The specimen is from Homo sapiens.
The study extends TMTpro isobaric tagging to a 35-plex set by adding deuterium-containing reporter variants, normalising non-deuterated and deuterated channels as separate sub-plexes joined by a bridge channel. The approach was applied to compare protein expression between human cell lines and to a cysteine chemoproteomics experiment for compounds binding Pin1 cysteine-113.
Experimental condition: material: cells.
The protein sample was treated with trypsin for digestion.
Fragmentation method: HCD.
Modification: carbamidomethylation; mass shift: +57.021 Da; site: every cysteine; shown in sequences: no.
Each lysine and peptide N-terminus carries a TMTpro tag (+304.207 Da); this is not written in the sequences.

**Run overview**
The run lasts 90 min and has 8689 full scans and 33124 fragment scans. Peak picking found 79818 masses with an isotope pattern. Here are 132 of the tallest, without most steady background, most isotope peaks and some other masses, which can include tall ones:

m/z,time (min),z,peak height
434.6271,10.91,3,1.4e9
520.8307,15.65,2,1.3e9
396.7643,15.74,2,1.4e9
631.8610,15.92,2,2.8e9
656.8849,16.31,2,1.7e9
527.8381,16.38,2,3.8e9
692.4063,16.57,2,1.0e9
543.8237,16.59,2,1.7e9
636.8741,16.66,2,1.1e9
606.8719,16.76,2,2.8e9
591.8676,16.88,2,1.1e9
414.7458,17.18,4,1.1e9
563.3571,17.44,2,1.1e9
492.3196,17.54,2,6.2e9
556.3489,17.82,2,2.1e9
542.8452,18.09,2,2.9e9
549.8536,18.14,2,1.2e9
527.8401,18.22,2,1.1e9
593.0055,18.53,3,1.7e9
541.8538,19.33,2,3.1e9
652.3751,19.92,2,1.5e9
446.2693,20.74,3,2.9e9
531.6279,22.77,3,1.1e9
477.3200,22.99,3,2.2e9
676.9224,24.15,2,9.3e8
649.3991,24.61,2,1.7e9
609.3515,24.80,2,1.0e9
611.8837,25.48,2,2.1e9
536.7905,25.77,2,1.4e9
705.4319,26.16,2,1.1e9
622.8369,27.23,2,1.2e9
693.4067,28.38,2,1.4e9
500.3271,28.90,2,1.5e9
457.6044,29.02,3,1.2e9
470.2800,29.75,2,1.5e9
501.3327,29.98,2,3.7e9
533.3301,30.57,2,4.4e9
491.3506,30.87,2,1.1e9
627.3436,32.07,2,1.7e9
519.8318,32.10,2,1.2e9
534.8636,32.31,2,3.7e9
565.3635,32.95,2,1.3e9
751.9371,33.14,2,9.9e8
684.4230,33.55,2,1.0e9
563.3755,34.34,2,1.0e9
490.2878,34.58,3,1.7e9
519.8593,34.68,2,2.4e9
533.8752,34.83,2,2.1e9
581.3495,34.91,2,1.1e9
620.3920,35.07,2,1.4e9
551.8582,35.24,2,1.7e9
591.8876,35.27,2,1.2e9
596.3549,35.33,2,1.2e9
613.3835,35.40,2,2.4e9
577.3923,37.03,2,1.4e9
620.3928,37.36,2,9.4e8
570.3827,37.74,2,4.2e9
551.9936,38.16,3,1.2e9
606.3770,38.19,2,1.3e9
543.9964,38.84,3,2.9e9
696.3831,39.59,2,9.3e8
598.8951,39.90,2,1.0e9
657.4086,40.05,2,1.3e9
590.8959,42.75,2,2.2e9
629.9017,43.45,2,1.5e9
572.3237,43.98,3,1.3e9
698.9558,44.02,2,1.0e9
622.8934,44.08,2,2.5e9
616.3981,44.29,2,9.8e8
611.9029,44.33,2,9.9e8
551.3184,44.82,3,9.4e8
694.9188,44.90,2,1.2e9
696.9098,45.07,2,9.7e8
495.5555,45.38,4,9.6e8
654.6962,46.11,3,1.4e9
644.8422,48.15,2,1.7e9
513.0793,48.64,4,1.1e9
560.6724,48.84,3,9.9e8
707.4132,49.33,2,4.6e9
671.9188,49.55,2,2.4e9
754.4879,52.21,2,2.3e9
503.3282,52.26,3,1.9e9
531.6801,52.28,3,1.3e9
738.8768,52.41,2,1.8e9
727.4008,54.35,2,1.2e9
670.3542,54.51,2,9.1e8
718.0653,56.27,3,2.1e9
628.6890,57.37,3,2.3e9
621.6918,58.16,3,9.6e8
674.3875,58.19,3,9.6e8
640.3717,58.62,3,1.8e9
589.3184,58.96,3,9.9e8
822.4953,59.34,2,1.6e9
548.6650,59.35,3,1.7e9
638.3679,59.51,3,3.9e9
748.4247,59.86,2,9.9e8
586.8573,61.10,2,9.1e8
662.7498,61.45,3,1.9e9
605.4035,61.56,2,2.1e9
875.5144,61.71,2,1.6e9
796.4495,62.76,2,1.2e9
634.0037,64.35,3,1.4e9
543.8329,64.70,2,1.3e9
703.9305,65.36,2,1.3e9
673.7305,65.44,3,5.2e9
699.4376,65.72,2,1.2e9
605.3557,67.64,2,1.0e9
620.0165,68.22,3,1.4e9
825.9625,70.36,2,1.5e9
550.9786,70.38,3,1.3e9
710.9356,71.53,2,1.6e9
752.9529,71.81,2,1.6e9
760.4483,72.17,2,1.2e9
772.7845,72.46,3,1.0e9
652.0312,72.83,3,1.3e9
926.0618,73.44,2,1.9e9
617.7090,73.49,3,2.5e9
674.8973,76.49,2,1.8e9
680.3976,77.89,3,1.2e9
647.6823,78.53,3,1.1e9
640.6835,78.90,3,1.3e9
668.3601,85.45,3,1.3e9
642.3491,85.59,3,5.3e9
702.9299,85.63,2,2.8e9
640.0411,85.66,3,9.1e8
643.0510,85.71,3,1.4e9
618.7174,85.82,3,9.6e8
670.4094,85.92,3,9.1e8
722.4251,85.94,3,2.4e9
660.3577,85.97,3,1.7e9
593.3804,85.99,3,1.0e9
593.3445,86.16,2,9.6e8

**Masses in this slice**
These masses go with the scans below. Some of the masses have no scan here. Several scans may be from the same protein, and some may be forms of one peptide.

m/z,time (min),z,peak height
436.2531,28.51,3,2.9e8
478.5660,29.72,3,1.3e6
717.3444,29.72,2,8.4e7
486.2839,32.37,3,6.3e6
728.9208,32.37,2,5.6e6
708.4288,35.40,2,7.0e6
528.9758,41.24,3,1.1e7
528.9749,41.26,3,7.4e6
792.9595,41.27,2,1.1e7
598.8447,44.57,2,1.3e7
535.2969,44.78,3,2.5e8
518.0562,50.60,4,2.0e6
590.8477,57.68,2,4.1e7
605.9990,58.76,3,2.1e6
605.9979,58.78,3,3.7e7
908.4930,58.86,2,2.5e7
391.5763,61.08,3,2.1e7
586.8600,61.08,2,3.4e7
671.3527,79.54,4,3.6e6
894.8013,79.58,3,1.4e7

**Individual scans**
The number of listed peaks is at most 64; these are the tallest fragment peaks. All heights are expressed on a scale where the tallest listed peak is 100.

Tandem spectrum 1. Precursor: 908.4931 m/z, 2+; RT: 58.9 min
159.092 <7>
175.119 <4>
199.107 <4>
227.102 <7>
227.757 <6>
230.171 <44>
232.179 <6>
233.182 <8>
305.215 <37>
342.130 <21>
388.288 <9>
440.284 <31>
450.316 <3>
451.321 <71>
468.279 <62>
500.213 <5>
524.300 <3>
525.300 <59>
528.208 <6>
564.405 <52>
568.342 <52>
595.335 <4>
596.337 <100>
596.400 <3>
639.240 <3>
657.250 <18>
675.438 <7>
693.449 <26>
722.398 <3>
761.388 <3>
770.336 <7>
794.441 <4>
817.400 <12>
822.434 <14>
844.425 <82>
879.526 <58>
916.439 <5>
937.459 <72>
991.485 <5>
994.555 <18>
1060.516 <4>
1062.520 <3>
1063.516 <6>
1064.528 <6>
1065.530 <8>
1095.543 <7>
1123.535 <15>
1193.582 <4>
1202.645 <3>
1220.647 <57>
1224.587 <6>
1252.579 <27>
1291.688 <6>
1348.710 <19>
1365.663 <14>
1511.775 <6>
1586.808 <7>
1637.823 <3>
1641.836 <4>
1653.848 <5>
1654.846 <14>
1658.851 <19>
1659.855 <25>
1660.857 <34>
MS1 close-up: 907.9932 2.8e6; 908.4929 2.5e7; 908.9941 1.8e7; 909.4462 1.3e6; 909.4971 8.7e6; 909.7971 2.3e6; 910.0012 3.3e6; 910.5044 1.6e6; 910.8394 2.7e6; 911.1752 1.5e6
Peak identities: imm(W) 159.092 | PE-CO internal 199.107 | PE internal 227.102 | whole tag 305.215 | PED internal 342.130 | a1 440.284 | y1 451.321 | b1 468.279 | b2 525.300 | PEDW internal 528.208 | y2 564.405 | a3 568.342 | b3 596.337 | PEDWE internal 657.250 | y3-H2O 675.438 | y3 693.449 | PEDWEL internal 770.336 | a5 794.441 | b5 822.434 | y4 879.526 | b6 937.459 | y5 994.555 | a7 1095.543 | b7 1123.535 | y7-H2O 1202.645 | y7 1220.647 | a8 1224.587 | b8 1252.579 | y8 1291.688 | y9 1348.710 | b9 1365.663
Proposed peptides: {"YGAPEDWELK": "secure, 99%"}
Protein: Tubulin-specific chaperone E (TBCE, Q15813)

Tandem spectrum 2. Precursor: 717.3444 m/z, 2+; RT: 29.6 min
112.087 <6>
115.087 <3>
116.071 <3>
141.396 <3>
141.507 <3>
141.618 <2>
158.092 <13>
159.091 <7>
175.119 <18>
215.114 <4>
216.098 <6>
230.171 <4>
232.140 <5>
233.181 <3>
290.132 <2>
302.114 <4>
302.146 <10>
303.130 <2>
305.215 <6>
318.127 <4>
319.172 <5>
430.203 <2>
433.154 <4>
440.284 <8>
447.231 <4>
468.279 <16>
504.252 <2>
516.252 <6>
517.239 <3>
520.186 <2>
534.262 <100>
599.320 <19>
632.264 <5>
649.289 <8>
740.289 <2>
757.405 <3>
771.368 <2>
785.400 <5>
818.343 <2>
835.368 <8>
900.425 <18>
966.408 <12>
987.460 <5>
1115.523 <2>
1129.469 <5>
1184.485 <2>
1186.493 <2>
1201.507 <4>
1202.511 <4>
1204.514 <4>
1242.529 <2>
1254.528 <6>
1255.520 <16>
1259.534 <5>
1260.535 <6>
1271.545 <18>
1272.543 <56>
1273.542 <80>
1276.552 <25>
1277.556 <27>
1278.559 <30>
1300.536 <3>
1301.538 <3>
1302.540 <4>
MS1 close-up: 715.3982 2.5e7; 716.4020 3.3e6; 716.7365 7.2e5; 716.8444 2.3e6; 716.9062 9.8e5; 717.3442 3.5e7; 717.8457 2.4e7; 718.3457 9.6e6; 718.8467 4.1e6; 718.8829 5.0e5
Peak identities: imm(R-NH3) 112.087 | y1-NH3 158.092 | imm(W) 159.091 | y1 175.119 | y2-NH3 215.114 | SQ internal 216.098 | y2 232.140 | MW-CO internal 290.132 | WD internal 302.114 | y3-NH3 302.146 | SQS internal 303.130 | whole tag 305.215 | MW internal 318.127 | y3 319.172 | y4-NH3 430.203 | MWD internal 433.154 | a1 440.284 | y4 447.231 | b1 468.279 | y5-H2O 516.252 | y5-NH3 517.239 | MWDS internal 520.186 | y5 534.262 | b2 599.320 | y6-NH3 632.264 | y6 649.289 | a3 757.405 | b3 785.400 | y7-NH3 818.343 | y7 835.368 | b4 900.425 | y8 966.408 | b5 987.460 | b6 1115.523 | b8-NH3 1242.529
Proposed peptides: {"YMWDSQSGR": "secure, 99%"}
Protein: mRNA turnover protein 4 homolog (MRTO4, Q9UKD2)

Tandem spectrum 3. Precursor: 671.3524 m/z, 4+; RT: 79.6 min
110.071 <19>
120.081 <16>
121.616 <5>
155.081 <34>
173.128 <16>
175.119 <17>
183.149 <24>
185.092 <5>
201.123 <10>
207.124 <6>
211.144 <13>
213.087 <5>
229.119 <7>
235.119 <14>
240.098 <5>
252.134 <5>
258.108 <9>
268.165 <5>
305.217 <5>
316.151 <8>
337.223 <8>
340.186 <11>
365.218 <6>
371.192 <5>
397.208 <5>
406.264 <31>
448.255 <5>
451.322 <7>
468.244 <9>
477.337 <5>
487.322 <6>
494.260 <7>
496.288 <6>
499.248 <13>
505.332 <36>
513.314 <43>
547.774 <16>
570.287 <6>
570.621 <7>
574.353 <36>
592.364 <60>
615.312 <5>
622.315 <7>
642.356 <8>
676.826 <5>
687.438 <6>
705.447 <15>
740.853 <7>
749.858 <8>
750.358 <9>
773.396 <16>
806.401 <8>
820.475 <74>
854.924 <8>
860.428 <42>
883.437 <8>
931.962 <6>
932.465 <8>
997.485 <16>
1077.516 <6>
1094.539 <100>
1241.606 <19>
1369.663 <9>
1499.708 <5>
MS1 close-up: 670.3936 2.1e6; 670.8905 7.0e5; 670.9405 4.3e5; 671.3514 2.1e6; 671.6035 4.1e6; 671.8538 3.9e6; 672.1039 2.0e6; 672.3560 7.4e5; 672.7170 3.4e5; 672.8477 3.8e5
Peak identities: imm(H) 110.071 | imm(F) 120.081 | PG internal 155.081 | SL-CO internal 173.128 | y1 175.119 | PL-CO internal 183.149 | DP-CO internal 185.092 | SL internal 201.123 | PH-CO internal 207.124 | PL internal 211.144 | DP internal 213.087 | LD internal 229.119 | PH internal 235.119 | EQ-H2O internal 240.098 | PGP internal 252.134 | EQ internal 258.108 | GPL internal 268.165 | whole tag 305.217 | SLD internal 316.151 | PLE internal 340.186 | PGPL internal 365.218 | LEQ internal 371.192 | GPLE internal 397.208 | b1 406.264 | PLEQ internal 468.244 | a2 477.337 | b2-H2O 487.322 | PGPLE internal 494.260 | y4-NH3 496.288 | y8^2 499.248 | b2 505.332 | y4 513.314 | y9^2 547.774 | y14^3 570.287 | y14^3 13C 570.621 | b3-H2O 574.353 | b3 592.364 | PLEQF internal 615.312 | PGPLEQ internal 622.315 | y5 642.356 | y11-NH3^2 676.826 | b4-H2O 687.438 | b4 705.447 | y12-H2O^2 740.853 | y12^2 749.858 | y12^2 13C 750.358 | y6 773.396 | y13^2 806.401 | b5 820.475 | y14^2 854.924 | y7 860.428 | y15^2 883.437 | y16^2 931.962 | y16^2 13C 932.465 | y8 997.485 | y9-NH3 1077.516 | y9 1094.539 | y10 1241.606 | y11 1369.663
Proposed peptides: {"TVSLDPGPLEQFPHSMEPQLR": "secure, 99%"}
Protein: mRNA turnover protein 4 homolog (MRTO4, Q9UKD2)

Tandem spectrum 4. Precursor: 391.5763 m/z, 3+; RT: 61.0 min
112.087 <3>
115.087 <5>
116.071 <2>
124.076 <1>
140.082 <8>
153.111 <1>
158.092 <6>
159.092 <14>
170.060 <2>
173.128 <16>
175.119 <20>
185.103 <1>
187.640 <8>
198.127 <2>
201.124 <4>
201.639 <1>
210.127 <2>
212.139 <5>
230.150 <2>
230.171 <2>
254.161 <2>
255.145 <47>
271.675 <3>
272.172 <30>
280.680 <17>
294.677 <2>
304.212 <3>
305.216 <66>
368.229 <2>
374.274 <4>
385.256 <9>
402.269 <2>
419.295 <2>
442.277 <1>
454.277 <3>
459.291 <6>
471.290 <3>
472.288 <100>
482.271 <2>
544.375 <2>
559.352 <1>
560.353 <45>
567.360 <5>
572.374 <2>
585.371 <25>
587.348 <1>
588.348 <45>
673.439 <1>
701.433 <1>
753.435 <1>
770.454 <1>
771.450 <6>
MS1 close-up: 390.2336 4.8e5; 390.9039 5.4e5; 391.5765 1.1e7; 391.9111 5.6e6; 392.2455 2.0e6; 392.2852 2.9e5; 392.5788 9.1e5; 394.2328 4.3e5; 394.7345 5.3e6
Peak identities: imm(R-NH3) 112.087 | y1-NH3 158.092 | imm(W) 159.092 | IS-CO internal 173.128 | y1 175.119 | IS internal 201.124 | y2-H2O 254.161 | y2-NH3 255.145 | y2 272.172 | whole tag 305.216 | y3-NH3 368.229 | a1 374.274 | y3 385.256 | b1 402.269 | y4-H2O 454.277 | y4 472.288 | a2 560.353 | y5-H2O 567.360 | y5 585.371 | b2 588.348 | a3 673.439 | b3 701.433 | y6-H2O 753.435 | b4-H2O 770.454 | y6 771.450
Proposed peptides: {"PWISLPR": "secure, 99%"}
Protein: Small ribosomal subunit protein eS4, X isoform (RPS4X, P62701) (or a close relative)

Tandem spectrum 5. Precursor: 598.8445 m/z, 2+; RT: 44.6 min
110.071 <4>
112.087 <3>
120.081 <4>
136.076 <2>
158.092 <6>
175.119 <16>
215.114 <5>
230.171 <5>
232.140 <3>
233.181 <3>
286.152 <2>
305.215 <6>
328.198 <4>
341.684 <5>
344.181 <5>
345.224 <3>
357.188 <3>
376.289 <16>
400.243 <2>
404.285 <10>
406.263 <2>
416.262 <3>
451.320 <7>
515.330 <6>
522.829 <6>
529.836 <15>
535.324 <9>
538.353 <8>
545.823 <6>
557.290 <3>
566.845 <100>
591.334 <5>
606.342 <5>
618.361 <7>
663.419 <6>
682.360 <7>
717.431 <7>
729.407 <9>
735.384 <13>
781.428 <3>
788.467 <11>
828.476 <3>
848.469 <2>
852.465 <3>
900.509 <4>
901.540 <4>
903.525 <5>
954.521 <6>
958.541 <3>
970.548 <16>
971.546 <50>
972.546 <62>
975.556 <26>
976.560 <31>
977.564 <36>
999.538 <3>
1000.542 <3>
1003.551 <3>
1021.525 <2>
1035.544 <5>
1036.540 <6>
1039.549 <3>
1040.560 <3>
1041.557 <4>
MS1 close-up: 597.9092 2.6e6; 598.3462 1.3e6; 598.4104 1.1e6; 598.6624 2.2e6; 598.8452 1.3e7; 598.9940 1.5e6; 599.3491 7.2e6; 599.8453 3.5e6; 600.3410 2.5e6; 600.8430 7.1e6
Peak identities: imm(R-NH3) 112.087 | y1-NH3 158.092 | y1 175.119 | y2-NH3 215.114 | y2 232.140 | whole tag 305.215 | y3-NH3 328.198 | y3 345.224 | a1 376.289 | b1 404.285 | y4 416.262 | y5 515.330 | b2 535.324 | p-CH4SO^2 566.845 | b3-CH4SO 618.361 | b3 682.360 | b4-CH4SO 717.431 | y7-CH4SO 729.407 | b4 781.428 | b5-CH4SO 788.467 | b5 852.465
Proposed peptides: {"VMM[Oxidation]VALGR": "secure, 98%"}
Protein: mRNA turnover protein 4 homolog (MRTO4, Q9UKD2)

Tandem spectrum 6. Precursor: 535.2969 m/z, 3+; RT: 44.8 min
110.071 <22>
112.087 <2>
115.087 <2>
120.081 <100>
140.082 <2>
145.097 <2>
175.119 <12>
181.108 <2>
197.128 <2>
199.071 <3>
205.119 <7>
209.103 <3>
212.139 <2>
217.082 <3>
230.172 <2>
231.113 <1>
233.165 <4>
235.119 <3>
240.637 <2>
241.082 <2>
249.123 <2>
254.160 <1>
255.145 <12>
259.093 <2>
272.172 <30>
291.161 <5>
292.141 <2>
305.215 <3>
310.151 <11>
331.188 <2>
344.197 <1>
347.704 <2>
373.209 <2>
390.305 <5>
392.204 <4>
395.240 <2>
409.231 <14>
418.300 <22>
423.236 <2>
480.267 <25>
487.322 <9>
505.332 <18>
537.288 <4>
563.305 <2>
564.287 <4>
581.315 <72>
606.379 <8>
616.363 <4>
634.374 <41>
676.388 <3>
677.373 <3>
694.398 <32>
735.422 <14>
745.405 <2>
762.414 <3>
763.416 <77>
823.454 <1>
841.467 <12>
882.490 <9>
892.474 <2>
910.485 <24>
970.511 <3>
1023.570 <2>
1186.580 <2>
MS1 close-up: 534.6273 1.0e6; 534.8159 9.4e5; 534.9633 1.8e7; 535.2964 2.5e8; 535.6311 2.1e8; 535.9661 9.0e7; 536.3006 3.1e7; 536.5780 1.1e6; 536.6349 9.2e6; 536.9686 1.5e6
Peak identities: imm(H) 110.071 | imm(R-NH3) 112.087 | imm(F) 120.081 | y1 175.119 | AH-CO internal 181.108 | SE-H2O internal 199.071 | y3^2 205.119 | AH internal 209.103 | SE internal 217.082 | HP internal 235.119 | y4^2 240.637 | EE-H2O internal 241.082 | y2-H2O 254.160 | y2-NH3 255.145 | EE internal 259.093 | y2 272.172 | y5^2 291.161 | TAH-H2O internal 292.141 | whole tag 305.215 | TAH internal 310.151 | y6^2 347.704 | a1 390.305 | y3-NH3 392.204 | y3 409.231 | b1 418.300 | LTAH internal 423.236 | y4 480.267 | b2-H2O 487.322 | b2 505.332 | y5-H2O 563.305 | y5-NH3 564.287 | y5 581.315 | a3 606.379 | b3-H2O 616.363 | b3 634.374 | y6-H2O 676.388 | y6-NH3 677.373 | y6 694.398 | a4 735.422 | b4-H2O 745.405 | b4 763.416 | y7-H2O 823.454 | y7 841.467 | a5 882.490 | b5-H2O 892.474 | b5 910.485 | y8 970.511 | b6 1023.570 | y10 1186.580
Proposed peptides: {"LSEEFLTAHPR": "secure, 99%"}
Protein: Tubulin-specific chaperone E (TBCE, Q15813)

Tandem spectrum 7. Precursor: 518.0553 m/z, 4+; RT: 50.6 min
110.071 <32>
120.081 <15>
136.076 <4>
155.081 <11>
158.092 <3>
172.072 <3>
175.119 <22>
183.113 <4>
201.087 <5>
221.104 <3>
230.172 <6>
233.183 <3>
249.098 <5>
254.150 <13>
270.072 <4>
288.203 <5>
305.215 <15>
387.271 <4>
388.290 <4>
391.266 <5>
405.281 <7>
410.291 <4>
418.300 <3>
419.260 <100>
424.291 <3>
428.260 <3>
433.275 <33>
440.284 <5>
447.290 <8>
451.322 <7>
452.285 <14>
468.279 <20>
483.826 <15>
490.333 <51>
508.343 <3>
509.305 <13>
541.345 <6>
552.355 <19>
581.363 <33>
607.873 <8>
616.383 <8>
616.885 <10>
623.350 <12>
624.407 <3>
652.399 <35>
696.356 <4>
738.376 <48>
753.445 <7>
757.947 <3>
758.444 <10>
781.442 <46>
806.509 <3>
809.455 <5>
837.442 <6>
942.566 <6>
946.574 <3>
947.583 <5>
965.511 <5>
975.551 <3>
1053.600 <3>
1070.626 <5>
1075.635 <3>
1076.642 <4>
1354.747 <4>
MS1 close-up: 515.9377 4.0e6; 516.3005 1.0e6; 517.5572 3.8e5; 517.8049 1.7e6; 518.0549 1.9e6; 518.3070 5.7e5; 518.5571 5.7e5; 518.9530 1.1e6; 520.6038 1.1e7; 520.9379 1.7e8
Peak identities: imm(H) 110.071 | imm(F) 120.081 | y1-NH3 158.092 | y1 175.119 | y2 288.203 | whole tag 305.215 | y3 387.271 | y4^2 410.291 | a1 424.291 | b1 452.285 | y5^2 483.826 | b2 509.305 | y6^2 552.355 | y7-NH3^2 607.873 | y7^2 616.383 | y7^2 13C 616.885 | b3 623.350 | b4 738.376 | a5 809.455 | b5 837.442 | b6 965.511
Proposed peptides: {"FGNDVQHFKVLR selected as M+1": "secure, 99%"}
Protein: Growth factor receptor-bound protein 2 (GRB2, P62993)

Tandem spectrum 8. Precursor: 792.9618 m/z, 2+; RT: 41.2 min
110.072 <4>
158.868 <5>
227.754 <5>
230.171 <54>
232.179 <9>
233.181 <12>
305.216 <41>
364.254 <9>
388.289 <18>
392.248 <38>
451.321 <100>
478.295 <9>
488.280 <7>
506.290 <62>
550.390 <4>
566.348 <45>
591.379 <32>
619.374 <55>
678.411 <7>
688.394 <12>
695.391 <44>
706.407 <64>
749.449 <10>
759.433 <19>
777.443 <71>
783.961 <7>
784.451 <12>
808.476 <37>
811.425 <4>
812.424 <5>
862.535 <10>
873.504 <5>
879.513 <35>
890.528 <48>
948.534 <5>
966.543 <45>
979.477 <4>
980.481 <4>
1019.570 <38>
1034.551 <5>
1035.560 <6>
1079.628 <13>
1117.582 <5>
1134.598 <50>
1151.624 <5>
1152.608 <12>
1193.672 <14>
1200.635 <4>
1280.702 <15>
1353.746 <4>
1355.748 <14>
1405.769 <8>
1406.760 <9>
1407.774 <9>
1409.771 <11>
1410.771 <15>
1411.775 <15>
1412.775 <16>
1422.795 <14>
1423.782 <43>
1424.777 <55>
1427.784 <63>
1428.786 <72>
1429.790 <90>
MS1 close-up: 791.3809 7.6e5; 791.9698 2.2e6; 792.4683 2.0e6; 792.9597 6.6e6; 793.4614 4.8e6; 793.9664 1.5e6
Peak identities: whole tag 305.216 | a1 364.254 | b1 392.248 | y1 451.321 | a2 478.295 | b2-H2O 488.280 | b2 506.290 | y2 566.348 | a3 591.379 | b3 619.374 | a4 678.411 | b4-H2O 688.394 | y3 695.391 | b4 706.407 | a5 749.449 | b5-H2O 759.433 | b5 777.443 | p-H2O^2 783.961 | p-NH3^2 784.451 | y4 808.476 | a6 862.535 | b6-NH3 873.504 | y5 879.513 | b6 890.528 | y6-H2O 948.534 | y6 966.543 | b7 1019.570 | y7 1079.628 | b8-NH3 1117.582 | b8 1134.598 | y8 1193.672
Proposed peptides: {"SNLSALEDK": "secure, 99%"}
Protein: Transport and Golgi organization protein 6 homolog (TANGO6, Q9C0B7)

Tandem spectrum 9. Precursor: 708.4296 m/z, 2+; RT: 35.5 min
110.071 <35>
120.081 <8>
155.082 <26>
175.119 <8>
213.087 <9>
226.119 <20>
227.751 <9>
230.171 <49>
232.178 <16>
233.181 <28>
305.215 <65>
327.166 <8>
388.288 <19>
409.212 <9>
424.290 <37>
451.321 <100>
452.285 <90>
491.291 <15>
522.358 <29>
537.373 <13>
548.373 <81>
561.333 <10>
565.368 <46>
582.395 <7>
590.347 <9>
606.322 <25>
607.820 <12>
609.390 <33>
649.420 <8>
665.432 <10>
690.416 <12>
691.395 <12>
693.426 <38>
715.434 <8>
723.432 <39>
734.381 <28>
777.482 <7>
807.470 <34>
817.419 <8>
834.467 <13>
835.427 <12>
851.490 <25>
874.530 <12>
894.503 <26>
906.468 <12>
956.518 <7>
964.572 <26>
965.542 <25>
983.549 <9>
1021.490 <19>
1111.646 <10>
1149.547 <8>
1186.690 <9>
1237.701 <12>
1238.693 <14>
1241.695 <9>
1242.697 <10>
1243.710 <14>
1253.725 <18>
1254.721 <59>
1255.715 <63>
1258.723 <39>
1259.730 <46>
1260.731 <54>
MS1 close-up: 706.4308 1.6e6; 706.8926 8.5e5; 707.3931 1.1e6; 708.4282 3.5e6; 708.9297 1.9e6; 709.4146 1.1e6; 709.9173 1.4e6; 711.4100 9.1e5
Peak identities: imm(F) 120.081 | whole tag 305.215 | a1 424.290 | y1 451.321 | b1 452.285 | y2 522.358 | a2 537.373 | b2 565.368 | y3 609.390 | a3 665.432 | b3 693.426 | y4 723.432 | b4 807.470 | y5-NH3 834.467 | y5 851.490 | b5 894.503 | y6 964.572 | b6 965.542
Proposed peptides: {"FLQNSAK": "secure, 99%"}
Protein: Little elongation complex subunit 2 (ICE2, Q659A1)

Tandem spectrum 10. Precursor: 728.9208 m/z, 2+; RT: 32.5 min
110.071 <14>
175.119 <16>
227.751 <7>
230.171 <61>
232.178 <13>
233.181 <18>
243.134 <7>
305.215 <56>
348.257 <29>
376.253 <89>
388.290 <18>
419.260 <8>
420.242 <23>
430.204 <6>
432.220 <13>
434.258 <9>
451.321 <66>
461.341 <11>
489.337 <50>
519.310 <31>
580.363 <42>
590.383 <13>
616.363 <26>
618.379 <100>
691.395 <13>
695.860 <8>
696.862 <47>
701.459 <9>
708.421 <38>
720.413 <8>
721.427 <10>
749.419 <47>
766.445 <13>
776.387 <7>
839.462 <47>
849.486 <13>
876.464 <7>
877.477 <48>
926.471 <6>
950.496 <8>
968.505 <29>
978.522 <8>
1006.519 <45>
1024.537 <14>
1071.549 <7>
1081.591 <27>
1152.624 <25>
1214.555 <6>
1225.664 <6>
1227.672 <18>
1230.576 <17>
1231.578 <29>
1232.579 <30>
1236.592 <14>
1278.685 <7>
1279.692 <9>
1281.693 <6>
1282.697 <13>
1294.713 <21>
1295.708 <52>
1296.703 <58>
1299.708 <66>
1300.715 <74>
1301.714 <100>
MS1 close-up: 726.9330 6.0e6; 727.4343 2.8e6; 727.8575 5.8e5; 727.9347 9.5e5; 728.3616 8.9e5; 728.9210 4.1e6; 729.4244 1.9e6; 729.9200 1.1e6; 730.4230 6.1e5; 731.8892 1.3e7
Peak identities: LE internal 243.134 | whole tag 305.215 | a1 348.257 | b1 376.253 | y1 451.321 | a2 461.341 | b2 489.337 | y2 580.363 | a3 590.383 | b3 618.379 | y3-NH3 691.395 | y3 708.421 | p-NH3^2 720.413 | a4 721.427 | b4 749.419 | y4 839.462 | a5 849.486 | b5 877.477 | y5-H2O 950.496 | y5 968.505 | a6 978.522 | b6 1006.519 | y6 1081.591
Proposed peptides: {"ALEMQEK": "secure, 99%"}
Protein: Transport and Golgi organization protein 6 homolog (TANGO6, Q9C0B7)

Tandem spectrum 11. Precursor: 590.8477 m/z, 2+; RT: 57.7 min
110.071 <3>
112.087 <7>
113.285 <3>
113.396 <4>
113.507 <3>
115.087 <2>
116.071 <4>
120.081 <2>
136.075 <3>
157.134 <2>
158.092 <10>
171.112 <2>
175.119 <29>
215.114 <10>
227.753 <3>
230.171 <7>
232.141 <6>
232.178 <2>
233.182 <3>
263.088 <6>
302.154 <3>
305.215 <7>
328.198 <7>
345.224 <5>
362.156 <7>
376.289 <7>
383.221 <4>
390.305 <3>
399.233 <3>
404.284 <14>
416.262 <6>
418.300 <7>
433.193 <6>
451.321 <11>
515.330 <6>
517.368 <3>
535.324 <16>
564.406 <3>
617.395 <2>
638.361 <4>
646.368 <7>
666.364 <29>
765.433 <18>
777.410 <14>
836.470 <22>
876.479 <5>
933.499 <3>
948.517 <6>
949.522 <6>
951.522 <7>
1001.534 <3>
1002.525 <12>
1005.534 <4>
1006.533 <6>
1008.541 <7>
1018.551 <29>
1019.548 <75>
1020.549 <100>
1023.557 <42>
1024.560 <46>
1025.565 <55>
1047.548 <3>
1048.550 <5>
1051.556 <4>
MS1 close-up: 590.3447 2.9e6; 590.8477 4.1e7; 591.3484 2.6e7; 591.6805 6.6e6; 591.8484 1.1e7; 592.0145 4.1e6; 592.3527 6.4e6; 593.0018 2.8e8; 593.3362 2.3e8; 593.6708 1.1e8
Relative to scan 5, the neutral mass is about 15.99 Da lighter. Recurring here: that scan's b1, b2, y1, y2, y3, y4 and y5. Moved by the same mass: that scan's b3 to 666.364, b4 to 765.433, b5 to 836.470.
Peak identities: imm(R-NH3) 112.087 | y1-NH3 158.092 | y1 175.119 | y2-NH3 215.114 | y2 232.141 | MVA internal 302.154 | whole tag 305.215 | y3-NH3 328.198 | y3 345.224 | MMV internal 362.156 | a1 376.289 | y4-NH3 399.233 | b1 404.284 | y4 416.262 | MMVA internal 433.193 | y5 515.330 | b2 535.324 | y6 646.368 | b3 666.364 | b4 765.433 | y7 777.410 | b5 836.470
Proposed peptides: {"VMMVALGR": "secure, 99%"}
Protein: mRNA turnover protein 4 homolog (MRTO4, Q9UKD2)

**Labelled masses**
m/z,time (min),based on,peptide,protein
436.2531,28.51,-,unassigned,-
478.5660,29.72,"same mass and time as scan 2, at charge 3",YMWDSQSGR,MRTO4
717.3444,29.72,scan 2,YMWDSQSGR,MRTO4
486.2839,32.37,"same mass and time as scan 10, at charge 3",ALEMQEK,TANGO6
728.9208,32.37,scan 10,ALEMQEK,TANGO6
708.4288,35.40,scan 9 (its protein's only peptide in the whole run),FLQNSAK,ICE2 (rests on one peptide)
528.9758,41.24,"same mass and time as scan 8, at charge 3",SNLSALEDK,TANGO6
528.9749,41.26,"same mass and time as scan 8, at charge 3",SNLSALEDK,TANGO6
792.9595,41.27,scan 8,SNLSALEDK,TANGO6
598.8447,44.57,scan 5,VMM[Oxidation]VALGR,MRTO4
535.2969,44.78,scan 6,LSEEFLTAHPR,TBCE
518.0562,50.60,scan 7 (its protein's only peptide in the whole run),FGNDVQHFKVLR selected as M+1,GRB2 (rests on one peptide)
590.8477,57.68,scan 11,VMMVALGR,MRTO4
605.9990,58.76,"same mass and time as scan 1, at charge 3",YGAPEDWELK,TBCE
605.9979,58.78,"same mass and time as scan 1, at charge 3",YGAPEDWELK,TBCE
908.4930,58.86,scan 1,YGAPEDWELK,TBCE
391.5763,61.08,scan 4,PWISLPR,RPS4X (or a close relative)
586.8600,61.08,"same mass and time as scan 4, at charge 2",PWISLPR,RPS4X (or a close relative)
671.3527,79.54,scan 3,TVSLDPGPLEQFPHSMEPQLR,MRTO4
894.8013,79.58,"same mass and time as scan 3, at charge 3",TVSLDPGPLEQFPHSMEPQLR,MRTO4

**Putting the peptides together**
- Scans 1 and 6: 2 peptides of Tubulin-specific chaperone E (TBCE, Q15813). These scans cover residues 407-417 and 425-434 of its 527 residues.
- Scans 2, 3, 5 and 11: 3 peptides of mRNA turnover protein 4 homolog (MRTO4, Q9UKD2). These scans cover residues 72-79, 134-154 and 206-214 of its 239 residues.
- Scans 8 and 10: 2 peptides of Transport and Golgi organization protein 6 homolog (TANGO6, Q9C0B7). These scans cover residues 52-60 and 872-878 of its 1094 residues.